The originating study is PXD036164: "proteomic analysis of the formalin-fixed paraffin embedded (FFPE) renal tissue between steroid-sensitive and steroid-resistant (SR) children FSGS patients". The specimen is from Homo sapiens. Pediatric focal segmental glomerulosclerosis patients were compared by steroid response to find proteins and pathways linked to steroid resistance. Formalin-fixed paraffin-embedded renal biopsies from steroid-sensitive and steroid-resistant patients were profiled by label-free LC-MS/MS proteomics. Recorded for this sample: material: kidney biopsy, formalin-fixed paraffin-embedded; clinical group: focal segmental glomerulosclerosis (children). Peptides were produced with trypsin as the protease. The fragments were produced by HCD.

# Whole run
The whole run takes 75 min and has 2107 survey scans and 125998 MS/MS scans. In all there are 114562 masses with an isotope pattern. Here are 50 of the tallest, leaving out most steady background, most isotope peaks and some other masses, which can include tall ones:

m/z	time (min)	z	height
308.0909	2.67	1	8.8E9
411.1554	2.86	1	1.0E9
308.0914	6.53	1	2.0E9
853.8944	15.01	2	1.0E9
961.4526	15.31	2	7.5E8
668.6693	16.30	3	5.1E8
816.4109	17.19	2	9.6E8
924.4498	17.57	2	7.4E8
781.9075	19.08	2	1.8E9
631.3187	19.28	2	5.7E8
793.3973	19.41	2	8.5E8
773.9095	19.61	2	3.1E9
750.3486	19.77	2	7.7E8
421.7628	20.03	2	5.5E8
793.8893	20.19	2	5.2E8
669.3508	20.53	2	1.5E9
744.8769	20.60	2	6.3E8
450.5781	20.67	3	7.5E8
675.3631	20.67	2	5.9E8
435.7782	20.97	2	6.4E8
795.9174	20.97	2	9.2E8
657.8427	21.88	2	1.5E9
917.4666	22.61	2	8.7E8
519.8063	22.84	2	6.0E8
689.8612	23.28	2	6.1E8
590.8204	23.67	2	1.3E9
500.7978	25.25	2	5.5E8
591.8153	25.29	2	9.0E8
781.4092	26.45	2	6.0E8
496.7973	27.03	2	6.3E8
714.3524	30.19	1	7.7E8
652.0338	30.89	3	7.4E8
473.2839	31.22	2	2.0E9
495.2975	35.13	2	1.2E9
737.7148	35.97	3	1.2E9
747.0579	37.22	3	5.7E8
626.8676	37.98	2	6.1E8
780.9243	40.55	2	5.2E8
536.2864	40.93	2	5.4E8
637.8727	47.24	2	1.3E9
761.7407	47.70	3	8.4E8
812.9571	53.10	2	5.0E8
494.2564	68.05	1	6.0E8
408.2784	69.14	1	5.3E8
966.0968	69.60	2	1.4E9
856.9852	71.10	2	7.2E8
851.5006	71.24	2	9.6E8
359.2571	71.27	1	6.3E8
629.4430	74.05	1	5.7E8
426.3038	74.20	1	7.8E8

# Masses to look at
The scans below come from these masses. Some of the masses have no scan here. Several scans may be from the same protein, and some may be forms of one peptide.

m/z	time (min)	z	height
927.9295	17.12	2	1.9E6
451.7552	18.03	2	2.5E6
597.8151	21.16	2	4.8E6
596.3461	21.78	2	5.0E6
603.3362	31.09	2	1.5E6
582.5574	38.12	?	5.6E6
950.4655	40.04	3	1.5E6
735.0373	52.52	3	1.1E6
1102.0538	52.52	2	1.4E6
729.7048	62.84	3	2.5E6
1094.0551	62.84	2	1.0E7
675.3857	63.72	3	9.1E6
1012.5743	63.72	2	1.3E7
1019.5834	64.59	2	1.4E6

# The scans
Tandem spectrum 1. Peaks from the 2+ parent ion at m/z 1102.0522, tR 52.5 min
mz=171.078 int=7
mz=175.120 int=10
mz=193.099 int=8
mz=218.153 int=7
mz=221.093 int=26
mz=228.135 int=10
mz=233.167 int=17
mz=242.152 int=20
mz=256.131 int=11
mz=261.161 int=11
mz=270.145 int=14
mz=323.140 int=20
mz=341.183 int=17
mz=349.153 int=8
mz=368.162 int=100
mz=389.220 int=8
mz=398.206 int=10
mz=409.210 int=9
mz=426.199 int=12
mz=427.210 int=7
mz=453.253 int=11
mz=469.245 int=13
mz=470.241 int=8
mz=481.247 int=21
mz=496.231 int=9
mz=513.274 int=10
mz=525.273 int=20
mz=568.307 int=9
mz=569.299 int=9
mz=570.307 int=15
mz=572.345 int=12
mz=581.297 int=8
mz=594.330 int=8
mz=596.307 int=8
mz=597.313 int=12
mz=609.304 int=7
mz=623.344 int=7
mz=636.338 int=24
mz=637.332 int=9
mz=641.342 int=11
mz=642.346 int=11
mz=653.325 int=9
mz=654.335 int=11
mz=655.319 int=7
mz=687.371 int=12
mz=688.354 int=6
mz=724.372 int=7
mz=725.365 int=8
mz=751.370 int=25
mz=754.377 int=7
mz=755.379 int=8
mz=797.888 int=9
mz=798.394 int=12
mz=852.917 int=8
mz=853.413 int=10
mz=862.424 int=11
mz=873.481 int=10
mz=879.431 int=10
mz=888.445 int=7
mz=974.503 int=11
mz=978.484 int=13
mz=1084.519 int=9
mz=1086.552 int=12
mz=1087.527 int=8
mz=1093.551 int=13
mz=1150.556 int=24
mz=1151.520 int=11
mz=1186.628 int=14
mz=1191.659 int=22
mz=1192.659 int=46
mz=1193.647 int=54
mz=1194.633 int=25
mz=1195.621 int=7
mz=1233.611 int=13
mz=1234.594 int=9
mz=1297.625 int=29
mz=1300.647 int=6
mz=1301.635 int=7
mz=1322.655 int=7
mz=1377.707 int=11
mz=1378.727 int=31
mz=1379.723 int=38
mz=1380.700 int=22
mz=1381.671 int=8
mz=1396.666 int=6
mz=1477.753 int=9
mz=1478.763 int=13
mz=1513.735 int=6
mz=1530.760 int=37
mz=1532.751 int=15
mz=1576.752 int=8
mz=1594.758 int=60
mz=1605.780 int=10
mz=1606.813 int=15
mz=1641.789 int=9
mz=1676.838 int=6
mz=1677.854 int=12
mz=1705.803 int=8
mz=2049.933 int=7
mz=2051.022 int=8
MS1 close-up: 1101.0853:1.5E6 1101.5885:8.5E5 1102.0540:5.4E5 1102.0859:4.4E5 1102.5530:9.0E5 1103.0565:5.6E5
Possible identities:
1. GYFIQPTVFGDVQDGM(ox)TIAK 0.99
Assignments:
193.10 → a2
218.15 → y2
221.09 → b2
368.16 → b3
389.22 → FIQ internal
453.25 → a4
481.25 → b4
572.35 → y6-CH4SO
609.30 → b5
636.34 → y6
687.37 → y7-CH4SO
688.35 → b6-H2O
751.37 → y7
797.89 → y15^2
798.39 → y15^2 iso1
852.92 → y16-H2O^2
853.41 → y16-NH3^2
879.43 → y8
888.45 → b8-H2O
978.48 → y9
1086.55 → y11-CH4SO
1093.55 → b10-NH3
1150.56 → y11
1233.61 → y12-CH4SO
1297.63 → y12
1396.67 → y13
1576.75 → y15-H2O
1594.76 → y15
1705.80 → y16-NH3

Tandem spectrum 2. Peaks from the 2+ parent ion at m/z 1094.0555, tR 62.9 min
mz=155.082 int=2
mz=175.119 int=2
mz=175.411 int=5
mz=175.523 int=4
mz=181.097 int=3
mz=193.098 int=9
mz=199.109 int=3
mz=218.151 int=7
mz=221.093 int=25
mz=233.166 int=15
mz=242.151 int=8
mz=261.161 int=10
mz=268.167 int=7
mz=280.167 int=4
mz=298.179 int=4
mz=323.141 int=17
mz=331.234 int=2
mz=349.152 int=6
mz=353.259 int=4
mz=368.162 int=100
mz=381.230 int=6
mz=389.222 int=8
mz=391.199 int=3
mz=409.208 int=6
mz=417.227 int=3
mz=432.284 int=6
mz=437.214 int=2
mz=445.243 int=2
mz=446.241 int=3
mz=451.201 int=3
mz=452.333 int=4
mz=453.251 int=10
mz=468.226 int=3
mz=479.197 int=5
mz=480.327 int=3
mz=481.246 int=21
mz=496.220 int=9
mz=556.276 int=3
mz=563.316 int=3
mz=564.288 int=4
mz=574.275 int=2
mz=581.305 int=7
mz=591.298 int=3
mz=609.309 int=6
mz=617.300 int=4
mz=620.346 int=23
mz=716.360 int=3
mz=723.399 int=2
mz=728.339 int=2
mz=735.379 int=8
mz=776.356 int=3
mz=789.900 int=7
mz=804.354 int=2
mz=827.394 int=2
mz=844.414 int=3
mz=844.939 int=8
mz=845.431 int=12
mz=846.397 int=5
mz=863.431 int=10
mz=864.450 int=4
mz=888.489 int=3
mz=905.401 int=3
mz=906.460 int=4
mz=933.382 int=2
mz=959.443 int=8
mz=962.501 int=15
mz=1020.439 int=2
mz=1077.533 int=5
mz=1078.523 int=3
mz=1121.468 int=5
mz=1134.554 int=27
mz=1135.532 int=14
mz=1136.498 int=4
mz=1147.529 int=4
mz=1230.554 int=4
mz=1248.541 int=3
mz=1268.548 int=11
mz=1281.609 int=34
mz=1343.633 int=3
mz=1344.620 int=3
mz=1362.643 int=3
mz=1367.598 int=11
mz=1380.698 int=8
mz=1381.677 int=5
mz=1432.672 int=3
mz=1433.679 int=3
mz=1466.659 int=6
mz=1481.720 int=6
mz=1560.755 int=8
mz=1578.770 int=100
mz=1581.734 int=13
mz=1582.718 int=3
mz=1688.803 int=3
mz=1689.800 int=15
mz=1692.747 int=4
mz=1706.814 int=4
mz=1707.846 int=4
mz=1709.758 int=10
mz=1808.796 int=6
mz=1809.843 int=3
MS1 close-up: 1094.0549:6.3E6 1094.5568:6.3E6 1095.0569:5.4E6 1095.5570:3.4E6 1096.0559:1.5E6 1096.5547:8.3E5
Relative to scan 1, this peptide measures about 15.99 Da lighter. Recurring here: that scan's b2, b3, b4, b5 and y2. Moved by the same mass: that scan's y6 to 620.35, y7 to 735.38, y8 to 863.43, y9 to 962.50, y11 to 1134.55.
Possible identities:
1. GYFIQPTVFGDVQDGMTIAK 0.99
Assignments:
181.10 → PT-H2O internal
193.10 → a2
199.11 → PT internal
218.15 → y2
221.09 → b2
233.17 → FI-CO internal
242.15 → IQ internal
261.16 → FI internal
280.17 → PTV-H2O internal
298.18 → PTV internal
331.23 → y3
368.16 → b3
389.22 → FIQ internal
432.28 → y4
453.25 → a4
481.25 → b4
563.32 → y5
591.30 → b5-H2O
609.31 → b5
620.35 → y6
735.38 → y7
789.90 → y15^2
845.43 → y8-H2O
846.40 → y8-NH3
863.43 → y8
906.46 → b8
962.50 → y9
1077.53 → y10
1134.55 → y11
1281.61 → y12
1380.70 → y13
1481.72 → y14
1560.76 → y15-H2O
1578.77 → y15
1689.80 → y16-NH3
Further peaks fit a co-eluting peptide: GPLLVQDVVFTDEMAHFDR, 2+, precursor 1095.05. Ions: b2 155.08, y1 175.12, b3 268.17, y3 437.21, y4 574.28, y6 776.36, y7 905.40, y9 1121.47, y10 1268.55, y14 1709.76

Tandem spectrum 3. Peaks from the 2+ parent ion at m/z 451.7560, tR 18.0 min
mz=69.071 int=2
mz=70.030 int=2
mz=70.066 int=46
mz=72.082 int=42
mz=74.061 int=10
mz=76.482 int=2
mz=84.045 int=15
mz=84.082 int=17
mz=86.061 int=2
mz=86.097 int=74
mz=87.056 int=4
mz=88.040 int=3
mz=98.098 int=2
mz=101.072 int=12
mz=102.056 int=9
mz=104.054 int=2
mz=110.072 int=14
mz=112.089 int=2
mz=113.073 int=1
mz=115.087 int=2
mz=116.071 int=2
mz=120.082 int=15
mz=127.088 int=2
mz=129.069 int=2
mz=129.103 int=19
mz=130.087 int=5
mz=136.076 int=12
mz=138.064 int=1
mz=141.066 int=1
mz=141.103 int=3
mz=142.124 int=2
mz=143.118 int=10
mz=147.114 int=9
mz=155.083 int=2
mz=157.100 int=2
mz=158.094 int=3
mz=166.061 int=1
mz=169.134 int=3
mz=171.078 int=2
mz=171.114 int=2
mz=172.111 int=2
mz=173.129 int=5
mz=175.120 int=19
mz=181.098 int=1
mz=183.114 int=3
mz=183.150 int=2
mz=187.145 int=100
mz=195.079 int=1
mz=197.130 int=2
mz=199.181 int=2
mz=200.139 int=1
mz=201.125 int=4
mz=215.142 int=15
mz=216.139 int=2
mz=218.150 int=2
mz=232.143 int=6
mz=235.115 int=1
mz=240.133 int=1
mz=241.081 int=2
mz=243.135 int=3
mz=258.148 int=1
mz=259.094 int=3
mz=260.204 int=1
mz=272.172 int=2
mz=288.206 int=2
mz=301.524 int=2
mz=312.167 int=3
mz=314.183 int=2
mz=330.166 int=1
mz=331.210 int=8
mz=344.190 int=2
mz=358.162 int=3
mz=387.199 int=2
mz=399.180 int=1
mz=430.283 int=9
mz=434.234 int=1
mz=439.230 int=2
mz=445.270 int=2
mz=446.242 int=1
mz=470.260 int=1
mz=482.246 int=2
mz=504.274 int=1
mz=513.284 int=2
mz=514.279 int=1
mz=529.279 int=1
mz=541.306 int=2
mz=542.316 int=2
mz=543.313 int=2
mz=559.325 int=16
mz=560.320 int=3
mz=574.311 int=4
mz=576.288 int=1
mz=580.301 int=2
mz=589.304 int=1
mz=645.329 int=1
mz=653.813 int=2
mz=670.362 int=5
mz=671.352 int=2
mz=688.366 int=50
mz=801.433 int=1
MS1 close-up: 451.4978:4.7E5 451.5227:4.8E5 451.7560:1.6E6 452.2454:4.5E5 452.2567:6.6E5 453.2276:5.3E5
Possible identities:
1. TIEEVVGR 0.99
Assignments:
72.08 → imm V
74.06 → a1
84.05 → imm E-H2O
86.10 → imm L/I
102.06 → imm E
158.09 → y1-NH3
175.12 → y1
187.15 → a2
197.13 → b2-H2O
215.14 → b2
232.14 → y2
241.08 → EE-H2O internal
243.14 → IE internal
259.09 → EE internal
314.18 → y3-NH3
331.21 → y3
344.19 → b3
358.16 → EEV internal
430.28 → y4
541.31 → y5-H2O
559.33 → y5
670.36 → y6-H2O
671.35 → b6
688.37 → y6
801.43 → y7

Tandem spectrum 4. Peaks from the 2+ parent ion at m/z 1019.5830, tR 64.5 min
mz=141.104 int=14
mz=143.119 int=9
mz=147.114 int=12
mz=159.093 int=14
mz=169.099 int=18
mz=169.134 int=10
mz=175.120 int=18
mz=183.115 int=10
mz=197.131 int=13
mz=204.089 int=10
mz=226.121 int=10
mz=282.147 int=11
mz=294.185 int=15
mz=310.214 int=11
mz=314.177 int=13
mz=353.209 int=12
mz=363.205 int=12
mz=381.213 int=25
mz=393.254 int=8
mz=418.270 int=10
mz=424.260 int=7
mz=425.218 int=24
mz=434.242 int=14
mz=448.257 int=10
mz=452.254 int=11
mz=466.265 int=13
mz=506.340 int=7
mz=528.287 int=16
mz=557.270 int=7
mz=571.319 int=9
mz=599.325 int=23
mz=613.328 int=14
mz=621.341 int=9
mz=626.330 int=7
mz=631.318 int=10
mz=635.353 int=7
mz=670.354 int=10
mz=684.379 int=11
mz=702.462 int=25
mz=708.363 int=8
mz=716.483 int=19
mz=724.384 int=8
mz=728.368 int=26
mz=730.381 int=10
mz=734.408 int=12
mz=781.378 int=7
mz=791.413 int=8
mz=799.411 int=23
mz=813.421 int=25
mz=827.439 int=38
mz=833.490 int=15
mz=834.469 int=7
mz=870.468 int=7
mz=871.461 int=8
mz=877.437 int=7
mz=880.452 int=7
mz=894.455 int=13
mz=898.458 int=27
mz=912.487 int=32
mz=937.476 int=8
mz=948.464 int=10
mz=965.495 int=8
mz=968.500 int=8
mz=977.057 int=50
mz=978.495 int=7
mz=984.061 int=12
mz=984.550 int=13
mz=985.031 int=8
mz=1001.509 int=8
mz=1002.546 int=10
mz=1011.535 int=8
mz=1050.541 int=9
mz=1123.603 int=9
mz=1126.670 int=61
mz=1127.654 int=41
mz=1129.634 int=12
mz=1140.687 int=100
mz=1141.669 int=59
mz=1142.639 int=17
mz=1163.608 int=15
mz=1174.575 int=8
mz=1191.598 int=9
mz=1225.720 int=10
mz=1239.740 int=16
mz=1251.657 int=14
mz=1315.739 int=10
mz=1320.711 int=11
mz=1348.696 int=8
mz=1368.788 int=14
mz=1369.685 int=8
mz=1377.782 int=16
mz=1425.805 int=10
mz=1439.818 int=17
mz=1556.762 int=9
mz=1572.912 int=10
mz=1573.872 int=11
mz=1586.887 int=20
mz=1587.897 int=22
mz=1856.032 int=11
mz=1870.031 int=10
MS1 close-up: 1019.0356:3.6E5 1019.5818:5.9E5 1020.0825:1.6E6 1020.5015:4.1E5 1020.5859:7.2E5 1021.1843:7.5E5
Possible identities:
1. APPSVFAE(me)VPQAQPVLVFK 0.80
Assignments:
141.10 → a2
147.11 → y1
169.10 → b2
282.15 → PPS internal
294.19 → y2
310.21 → PVL internal
393.25 → y3
424.26 → a5
425.22 → PQAQ internal
434.24 → b5-H2O
452.25 → b5
506.34 → y4
528.29 → PPSVF internal
599.33 → b6
621.34 → PQAQPV internal
670.35 → b7
702.46 → y6
813.42 → b8
912.49 → b9
984.06 → y18^2
1126.67 → y10
1191.60 → b12-NH3
1225.72 → y11
1368.79 → y12
1439.82 → y13
1586.89 → y14
1587.90 → y14 iso1
1870.03 → y17

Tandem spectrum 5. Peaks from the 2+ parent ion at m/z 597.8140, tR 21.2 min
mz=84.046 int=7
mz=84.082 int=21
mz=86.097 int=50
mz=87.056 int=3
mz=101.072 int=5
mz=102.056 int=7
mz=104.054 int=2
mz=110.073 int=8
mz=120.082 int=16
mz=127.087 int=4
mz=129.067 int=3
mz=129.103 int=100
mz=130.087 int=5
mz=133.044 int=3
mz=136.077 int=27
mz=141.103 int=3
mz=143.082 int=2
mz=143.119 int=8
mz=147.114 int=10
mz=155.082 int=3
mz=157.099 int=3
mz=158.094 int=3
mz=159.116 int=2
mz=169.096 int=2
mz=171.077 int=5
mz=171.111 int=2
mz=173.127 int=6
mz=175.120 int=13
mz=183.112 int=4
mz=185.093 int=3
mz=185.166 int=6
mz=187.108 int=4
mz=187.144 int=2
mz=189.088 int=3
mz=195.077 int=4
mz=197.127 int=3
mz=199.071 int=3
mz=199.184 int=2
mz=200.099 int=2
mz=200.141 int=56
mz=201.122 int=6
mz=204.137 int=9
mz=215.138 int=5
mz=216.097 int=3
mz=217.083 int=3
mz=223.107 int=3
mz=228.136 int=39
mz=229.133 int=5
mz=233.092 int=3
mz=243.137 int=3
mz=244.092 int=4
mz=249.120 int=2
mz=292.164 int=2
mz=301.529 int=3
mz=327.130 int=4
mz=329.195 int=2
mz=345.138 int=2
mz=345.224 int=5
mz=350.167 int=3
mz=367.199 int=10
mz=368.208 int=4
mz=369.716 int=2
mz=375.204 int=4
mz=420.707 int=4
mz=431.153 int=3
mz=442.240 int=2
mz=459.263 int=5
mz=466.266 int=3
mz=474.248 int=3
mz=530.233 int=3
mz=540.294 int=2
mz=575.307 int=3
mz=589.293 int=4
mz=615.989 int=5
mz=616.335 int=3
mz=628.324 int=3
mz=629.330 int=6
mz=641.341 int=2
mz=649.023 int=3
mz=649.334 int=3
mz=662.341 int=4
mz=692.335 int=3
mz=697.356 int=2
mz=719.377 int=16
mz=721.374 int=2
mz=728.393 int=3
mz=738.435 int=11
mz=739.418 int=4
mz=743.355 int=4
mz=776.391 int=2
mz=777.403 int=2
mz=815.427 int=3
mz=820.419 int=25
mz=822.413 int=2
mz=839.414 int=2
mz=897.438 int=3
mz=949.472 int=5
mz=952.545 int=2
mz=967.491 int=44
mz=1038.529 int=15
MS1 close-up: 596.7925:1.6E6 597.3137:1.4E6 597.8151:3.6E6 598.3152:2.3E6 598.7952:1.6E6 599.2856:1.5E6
Possible identities:
1. (cam)-VAFTGSTEIGR 0.80
Assignments:
84.05 → imm E-H2O
86.10 → imm L/I
102.06 → imm E
120.08 → imm F
129.10 → a1
157.10 → b1
158.09 → y1-NH3
171.08 → ST-H2O internal
175.12 → y1
189.09 → ST internal
200.14 → a2
215.14 → EI-CO internal
228.14 → b2
243.14 → EI internal
345.22 → y3
375.20 → b3
575.31 → y5
589.29 → precursor-NH3^2
662.34 → y6
719.38 → y7
820.42 → y8
949.47 → y9-H2O
967.49 → y9
1038.53 → y10

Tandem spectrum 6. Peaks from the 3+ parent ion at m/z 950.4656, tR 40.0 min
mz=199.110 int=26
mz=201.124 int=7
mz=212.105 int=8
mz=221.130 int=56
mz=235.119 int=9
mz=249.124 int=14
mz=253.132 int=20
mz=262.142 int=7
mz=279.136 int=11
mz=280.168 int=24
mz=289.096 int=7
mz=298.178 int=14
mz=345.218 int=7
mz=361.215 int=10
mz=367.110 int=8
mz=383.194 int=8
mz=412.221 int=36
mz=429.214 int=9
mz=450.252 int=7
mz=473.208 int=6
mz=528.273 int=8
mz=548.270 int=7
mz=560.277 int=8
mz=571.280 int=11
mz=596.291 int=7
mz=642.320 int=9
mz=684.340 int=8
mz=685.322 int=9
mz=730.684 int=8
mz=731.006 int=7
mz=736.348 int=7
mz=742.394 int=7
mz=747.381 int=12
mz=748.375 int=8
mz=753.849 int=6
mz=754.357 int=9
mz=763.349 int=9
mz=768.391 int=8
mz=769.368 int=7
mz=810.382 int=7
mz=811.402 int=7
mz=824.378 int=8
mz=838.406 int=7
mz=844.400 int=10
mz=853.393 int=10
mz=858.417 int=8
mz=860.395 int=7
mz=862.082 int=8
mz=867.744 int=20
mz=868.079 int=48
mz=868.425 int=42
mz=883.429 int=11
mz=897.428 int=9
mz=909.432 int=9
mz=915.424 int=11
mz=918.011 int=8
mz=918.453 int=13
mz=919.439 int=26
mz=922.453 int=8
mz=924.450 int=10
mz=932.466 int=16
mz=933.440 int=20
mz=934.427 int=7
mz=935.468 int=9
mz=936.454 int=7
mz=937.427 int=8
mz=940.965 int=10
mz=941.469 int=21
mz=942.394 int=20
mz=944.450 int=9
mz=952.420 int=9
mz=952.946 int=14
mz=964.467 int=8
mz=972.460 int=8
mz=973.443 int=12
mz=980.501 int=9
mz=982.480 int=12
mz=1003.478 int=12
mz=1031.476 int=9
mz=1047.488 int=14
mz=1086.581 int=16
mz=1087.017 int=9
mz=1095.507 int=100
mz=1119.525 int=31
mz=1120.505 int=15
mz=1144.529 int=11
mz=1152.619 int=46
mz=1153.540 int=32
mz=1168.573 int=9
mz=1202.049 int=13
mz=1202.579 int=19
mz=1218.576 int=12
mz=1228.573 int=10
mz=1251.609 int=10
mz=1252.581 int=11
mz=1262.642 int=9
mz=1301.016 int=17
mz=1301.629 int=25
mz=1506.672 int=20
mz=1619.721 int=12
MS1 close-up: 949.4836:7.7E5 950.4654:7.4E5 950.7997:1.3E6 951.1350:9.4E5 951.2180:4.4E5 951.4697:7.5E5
Possible identities:
1. TFPTVNPSTGEVIC(cam)QVAEGDK(me)EDVDK 0.50
2. TFPTVNPSTGEVIC(cam)QVAEGDKE(me)DVDK 0.20
3. TFPTVNPSTGEVIC(cam)QVAEGDKED(me)VDK 0.15
The peaks do not settle the modification site.
Assignments (best match):
221.13 → a2
249.12 → b2
262.14 → y2
298.18 → PTV internal
361.22 → y3
412.22 → PTVN internal
429.21 → b4-H2O
528.27 → b5-H2O
642.32 → b6-H2O
747.38 → y6
753.85 → y13^2
754.36 → y13^2 iso1
810.38 → y14^2
844.40 → y7-H2O
867.74 → y24^3
868.08 → y24^3 iso1
915.42 → y16-H2O^2
919.44 → y8
924.45 → y16^2
944.45 → precursor-H2O^3
952.95 → y17^2
1003.48 → y18^2
1087.02 → y20-NH3^2
1095.51 → y20^2
1119.53 → y10
1202.05 → y22^2
1218.58 → y11
1252.58 → y23^2
1506.67 → y13

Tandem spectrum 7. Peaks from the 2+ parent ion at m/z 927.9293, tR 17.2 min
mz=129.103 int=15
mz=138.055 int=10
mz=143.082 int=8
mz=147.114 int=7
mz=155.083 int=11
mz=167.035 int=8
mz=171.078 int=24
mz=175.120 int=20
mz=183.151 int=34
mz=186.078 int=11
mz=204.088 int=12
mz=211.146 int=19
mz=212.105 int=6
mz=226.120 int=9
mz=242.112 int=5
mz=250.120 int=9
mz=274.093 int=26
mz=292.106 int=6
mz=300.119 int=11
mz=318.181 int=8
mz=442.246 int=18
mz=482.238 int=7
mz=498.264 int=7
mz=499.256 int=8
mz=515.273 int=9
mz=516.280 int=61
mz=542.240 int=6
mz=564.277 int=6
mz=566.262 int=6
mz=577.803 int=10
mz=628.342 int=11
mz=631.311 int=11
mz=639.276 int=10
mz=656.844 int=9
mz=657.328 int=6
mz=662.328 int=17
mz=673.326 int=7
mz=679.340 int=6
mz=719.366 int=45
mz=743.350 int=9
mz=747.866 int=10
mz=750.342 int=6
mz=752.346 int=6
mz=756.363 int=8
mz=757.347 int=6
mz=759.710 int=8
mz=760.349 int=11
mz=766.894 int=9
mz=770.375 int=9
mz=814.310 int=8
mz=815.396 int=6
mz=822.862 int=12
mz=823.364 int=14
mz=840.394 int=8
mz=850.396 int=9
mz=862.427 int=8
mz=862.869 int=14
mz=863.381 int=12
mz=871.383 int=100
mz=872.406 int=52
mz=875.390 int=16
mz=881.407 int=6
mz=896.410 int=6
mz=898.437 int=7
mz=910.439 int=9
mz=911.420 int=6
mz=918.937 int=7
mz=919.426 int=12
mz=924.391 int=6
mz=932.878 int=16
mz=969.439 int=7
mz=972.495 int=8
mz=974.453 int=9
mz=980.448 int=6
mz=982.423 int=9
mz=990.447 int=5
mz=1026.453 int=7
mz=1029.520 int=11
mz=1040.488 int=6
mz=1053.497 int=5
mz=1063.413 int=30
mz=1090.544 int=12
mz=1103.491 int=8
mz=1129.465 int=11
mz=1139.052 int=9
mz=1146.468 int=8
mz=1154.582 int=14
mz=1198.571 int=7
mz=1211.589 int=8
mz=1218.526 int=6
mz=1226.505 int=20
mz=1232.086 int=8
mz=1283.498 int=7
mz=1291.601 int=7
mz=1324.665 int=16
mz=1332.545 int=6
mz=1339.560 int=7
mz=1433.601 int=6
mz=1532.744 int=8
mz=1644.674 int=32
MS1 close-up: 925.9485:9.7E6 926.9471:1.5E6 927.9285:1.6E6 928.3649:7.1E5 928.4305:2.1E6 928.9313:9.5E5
Possible identities:
1. LPPNTNDEVDEDPTGNK 0.99
Assignments:
129.10 → y1-H2O
147.11 → y1
183.15 → a2
211.15 → b2
318.18 → y3
498.26 → y5-H2O
499.26 → y5-NH3
516.28 → y5
631.31 → y6
639.28 → PPNTND internal
752.35 → b7
760.35 → y7
822.86 → y15^2
823.36 → y15^2 iso1
862.87 → y16-NH3^2
863.38 → b8-H2O
871.38 → y16^2
875.39 → y8
881.41 → b8
918.94 → precursor-H2O^2
919.43 → precursor-NH3^2
974.45 → y9
1103.49 → y10
1218.53 → y11
1332.55 → y12
1339.56 → b12
1433.60 → y13
1644.67 → y15

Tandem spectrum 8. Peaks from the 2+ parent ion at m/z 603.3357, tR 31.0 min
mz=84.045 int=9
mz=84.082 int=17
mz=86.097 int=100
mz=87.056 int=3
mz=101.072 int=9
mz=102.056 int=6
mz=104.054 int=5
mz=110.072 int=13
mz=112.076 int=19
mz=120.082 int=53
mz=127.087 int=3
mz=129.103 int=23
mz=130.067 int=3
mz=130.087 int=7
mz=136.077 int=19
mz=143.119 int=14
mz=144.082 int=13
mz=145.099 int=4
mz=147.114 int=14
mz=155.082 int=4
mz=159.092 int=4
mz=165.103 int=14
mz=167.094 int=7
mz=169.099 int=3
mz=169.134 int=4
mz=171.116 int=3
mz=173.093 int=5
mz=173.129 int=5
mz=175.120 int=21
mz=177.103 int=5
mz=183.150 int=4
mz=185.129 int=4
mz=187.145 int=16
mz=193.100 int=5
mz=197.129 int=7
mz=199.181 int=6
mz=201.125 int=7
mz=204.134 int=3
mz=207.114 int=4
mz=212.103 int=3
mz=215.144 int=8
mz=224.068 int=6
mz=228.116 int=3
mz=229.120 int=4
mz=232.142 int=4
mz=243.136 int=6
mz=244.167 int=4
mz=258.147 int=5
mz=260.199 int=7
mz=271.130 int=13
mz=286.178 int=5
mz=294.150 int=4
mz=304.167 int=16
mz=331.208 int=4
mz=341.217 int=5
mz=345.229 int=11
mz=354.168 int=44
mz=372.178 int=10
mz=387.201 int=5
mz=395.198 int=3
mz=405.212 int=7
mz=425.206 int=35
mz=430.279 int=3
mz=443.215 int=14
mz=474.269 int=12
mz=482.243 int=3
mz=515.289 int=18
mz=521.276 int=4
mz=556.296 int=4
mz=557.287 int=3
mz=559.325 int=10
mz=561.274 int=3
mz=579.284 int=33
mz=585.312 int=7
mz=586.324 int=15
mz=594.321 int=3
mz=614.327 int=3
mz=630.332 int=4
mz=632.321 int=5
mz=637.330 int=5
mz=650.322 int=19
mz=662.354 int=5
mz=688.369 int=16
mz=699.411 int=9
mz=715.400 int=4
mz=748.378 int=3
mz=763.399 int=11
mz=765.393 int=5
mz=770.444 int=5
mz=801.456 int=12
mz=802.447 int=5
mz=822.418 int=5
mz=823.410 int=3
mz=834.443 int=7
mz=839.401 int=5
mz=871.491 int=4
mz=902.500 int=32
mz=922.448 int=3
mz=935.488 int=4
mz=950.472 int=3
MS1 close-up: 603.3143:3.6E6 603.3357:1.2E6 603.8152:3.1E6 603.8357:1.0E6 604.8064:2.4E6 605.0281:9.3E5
Relative to scan 3, the neutral mass is about 303.16 Da heavier. Shared peaks include scan 3's y1, y2, y3, y4, y5 and y6.
Possible identities:
1. FK(fo)TIEEVVGR 0.65
2. (fo)-FKTIEEVVGR 0.25
The peaks do not settle the modification site.
Assignments (best match):
84.05 → imm E-H2O
86.10 → imm L/I
102.06 → imm E
120.08 → imm F
175.12 → y1
232.14 → y2
304.17 → b2
331.21 → y3
354.17 → IEE-H2O internal
372.18 → IEE internal
387.20 → b3-H2O
405.21 → b3
430.28 → y4
559.33 → y5
594.32 → precursor-H2O^2
688.37 → y6
801.46 → y7
902.50 → y8

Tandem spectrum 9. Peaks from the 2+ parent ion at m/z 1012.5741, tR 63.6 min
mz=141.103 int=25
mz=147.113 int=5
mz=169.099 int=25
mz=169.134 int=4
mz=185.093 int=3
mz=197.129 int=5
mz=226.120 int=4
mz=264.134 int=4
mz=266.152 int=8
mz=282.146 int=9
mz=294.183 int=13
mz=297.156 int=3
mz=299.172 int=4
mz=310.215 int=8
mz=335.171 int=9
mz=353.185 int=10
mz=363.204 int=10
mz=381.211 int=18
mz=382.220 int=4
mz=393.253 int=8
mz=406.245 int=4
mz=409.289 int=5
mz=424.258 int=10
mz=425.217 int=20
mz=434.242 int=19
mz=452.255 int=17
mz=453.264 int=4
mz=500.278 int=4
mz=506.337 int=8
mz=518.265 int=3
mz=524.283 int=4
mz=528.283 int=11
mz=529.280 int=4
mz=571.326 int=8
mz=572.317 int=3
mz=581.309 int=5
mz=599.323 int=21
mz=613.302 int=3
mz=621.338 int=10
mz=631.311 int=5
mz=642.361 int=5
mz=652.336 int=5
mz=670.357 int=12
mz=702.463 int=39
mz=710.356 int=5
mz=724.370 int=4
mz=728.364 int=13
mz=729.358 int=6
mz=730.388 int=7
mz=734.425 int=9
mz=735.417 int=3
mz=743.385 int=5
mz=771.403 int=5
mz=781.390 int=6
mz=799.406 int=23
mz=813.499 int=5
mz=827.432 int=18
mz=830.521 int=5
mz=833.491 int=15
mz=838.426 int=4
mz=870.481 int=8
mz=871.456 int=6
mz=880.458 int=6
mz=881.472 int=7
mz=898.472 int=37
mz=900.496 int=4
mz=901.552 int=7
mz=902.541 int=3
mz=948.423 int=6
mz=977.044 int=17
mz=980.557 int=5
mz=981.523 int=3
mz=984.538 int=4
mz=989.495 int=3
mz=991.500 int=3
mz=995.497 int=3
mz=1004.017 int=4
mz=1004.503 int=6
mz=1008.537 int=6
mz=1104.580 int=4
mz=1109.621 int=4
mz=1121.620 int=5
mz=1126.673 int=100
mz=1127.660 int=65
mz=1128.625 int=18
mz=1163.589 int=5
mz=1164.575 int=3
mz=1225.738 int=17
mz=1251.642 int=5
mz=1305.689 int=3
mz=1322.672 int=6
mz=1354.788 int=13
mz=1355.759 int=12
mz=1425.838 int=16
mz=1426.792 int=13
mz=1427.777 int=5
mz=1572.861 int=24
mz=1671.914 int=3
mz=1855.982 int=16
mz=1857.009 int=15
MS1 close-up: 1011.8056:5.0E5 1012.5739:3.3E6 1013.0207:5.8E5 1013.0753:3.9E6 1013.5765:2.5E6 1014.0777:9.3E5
Possible identities:
1. APPSVFAEVPQAQPVLVFK 0.99
Assignments:
141.10 → a2
147.11 → y1
169.10 → b2
169.13 → VP-CO internal
185.09 → PS internal
197.13 → VP internal
226.12 → PQ internal
264.13 → PPS-H2O internal
266.15 → b3
282.15 → PPS internal
294.18 → y2
297.16 → PQA internal
310.22 → PVL internal
335.17 → b4-H2O
353.19 → b4
393.25 → y3
424.26 → a5
425.22 → PQAQ internal
434.24 → b5-H2O
452.26 → b5
506.34 → y4
528.28 → PPSVF internal
571.33 → a6
581.31 → b6-H2O
599.32 → b6
621.34 → PQAQPV internal
631.31 → PSVFAE internal
642.36 → a7
670.36 → b7
702.46 → y6
781.39 → b8-H2O
799.41 → b8
813.50 → y7-NH3
830.52 → y7
870.48 → a9
880.46 → b9-H2O
898.47 → b9
901.55 → y8
977.04 → y18^2
1126.67 → y10
1225.74 → y11
1322.67 → b13
1354.79 → y12
1425.84 → y13
1572.86 → y14

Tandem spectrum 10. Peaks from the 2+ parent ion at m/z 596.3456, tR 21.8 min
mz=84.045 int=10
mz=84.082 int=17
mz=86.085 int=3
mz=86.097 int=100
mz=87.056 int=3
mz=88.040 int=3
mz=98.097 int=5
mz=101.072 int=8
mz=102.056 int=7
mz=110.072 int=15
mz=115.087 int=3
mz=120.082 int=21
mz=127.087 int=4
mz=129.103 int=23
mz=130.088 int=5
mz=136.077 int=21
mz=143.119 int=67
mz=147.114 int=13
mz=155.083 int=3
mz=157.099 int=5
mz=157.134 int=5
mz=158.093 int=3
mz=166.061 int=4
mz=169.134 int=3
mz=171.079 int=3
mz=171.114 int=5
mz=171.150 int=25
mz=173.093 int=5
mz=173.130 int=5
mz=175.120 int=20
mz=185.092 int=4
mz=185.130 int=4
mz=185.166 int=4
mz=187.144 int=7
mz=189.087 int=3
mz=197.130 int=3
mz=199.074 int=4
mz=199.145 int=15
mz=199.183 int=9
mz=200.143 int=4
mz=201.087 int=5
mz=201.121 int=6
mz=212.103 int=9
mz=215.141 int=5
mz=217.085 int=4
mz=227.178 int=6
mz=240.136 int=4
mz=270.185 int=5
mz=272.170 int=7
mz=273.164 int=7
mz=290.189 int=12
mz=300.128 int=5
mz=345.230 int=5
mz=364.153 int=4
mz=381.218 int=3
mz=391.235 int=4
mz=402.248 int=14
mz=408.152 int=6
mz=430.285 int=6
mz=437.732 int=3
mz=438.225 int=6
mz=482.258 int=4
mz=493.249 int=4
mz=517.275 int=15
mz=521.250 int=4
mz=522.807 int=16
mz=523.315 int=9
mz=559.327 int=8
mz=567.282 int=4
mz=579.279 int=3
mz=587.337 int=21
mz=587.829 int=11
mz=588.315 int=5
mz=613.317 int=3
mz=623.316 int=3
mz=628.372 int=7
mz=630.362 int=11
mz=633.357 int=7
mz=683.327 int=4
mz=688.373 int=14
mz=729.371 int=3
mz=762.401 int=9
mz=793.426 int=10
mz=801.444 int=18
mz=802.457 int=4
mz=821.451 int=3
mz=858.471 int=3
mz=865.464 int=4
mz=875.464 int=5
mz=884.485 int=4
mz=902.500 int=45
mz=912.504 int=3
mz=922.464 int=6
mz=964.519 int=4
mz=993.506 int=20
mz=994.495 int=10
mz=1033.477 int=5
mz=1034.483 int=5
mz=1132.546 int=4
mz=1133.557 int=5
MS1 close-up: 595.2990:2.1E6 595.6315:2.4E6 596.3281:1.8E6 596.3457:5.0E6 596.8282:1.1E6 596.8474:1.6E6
Compared with scan 3, this peptide measures about 289.18 Da heavier. Shared peaks include that scan's y1, y4, y5, y6 and y7. Shifted by that mass: that scan's b3 to 633.36 (b5 here).
Possible identities:
1. FK(me)TIEEVVGR 0.90
Assignments:
84.05 → imm E-H2O
86.10 → imm L/I
102.06 → imm E
120.08 → imm F
158.09 → y1-NH3
175.12 → y1
272.17 → b2-H2O
273.16 → b2-NH3
290.19 → b2
391.24 → b3
430.29 → y4
522.81 → y9^2
559.33 → y5
587.34 → precursor-H2O^2
587.83 → precursor-NH3^2
633.36 → b5
688.37 → y6
762.40 → b6
801.44 → y7
884.49 → y8-H2O
902.50 → y8

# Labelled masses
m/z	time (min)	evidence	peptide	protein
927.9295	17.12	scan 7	LPPNTNDEVDEDPTGNK	SF3B3
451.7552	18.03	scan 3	TIEEVVGR	ALDH2
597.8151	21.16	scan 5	(cam)-VAFTGSTEIGR (uncertain)	ALDH2, if the peptide is right
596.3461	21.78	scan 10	FK(me)TIEEVVGR	ALDH2
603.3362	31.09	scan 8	FK(fo)TIEEVVGR (site uncertain)	ALDH2
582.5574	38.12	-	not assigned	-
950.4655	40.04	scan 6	TFPTVNPSTGEVIC(cam)QVAEGDK(me)EDVDK (site uncertain)	ALDH2
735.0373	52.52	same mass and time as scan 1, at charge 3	GYFIQPTVFGDVQDGM(ox)TIAK	ALDH2
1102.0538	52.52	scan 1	GYFIQPTVFGDVQDGM(ox)TIAK	ALDH2
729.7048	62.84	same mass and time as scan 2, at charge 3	GYFIQPTVFGDVQDGMTIAK	ALDH2
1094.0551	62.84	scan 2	GYFIQPTVFGDVQDGMTIAK	ALDH2
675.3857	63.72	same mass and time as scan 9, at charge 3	APPSVFAEVPQAQPVLVFK	GOT1
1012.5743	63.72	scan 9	APPSVFAEVPQAQPVLVFK	GOT1
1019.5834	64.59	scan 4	APPSVFAE(me)VPQAQPVLVFK (uncertain)	GOT1, if the peptide is right

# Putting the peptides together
- Scans 1, 2, 3, 6, 8 and 10: 4 peptides of Aldehyde dehydrogenase, mitochondrial (ALDH2, P05091). These scans cover residues 53-78, 395-414 and 427-436 of its 517 residues. Scan 5 may belong here too.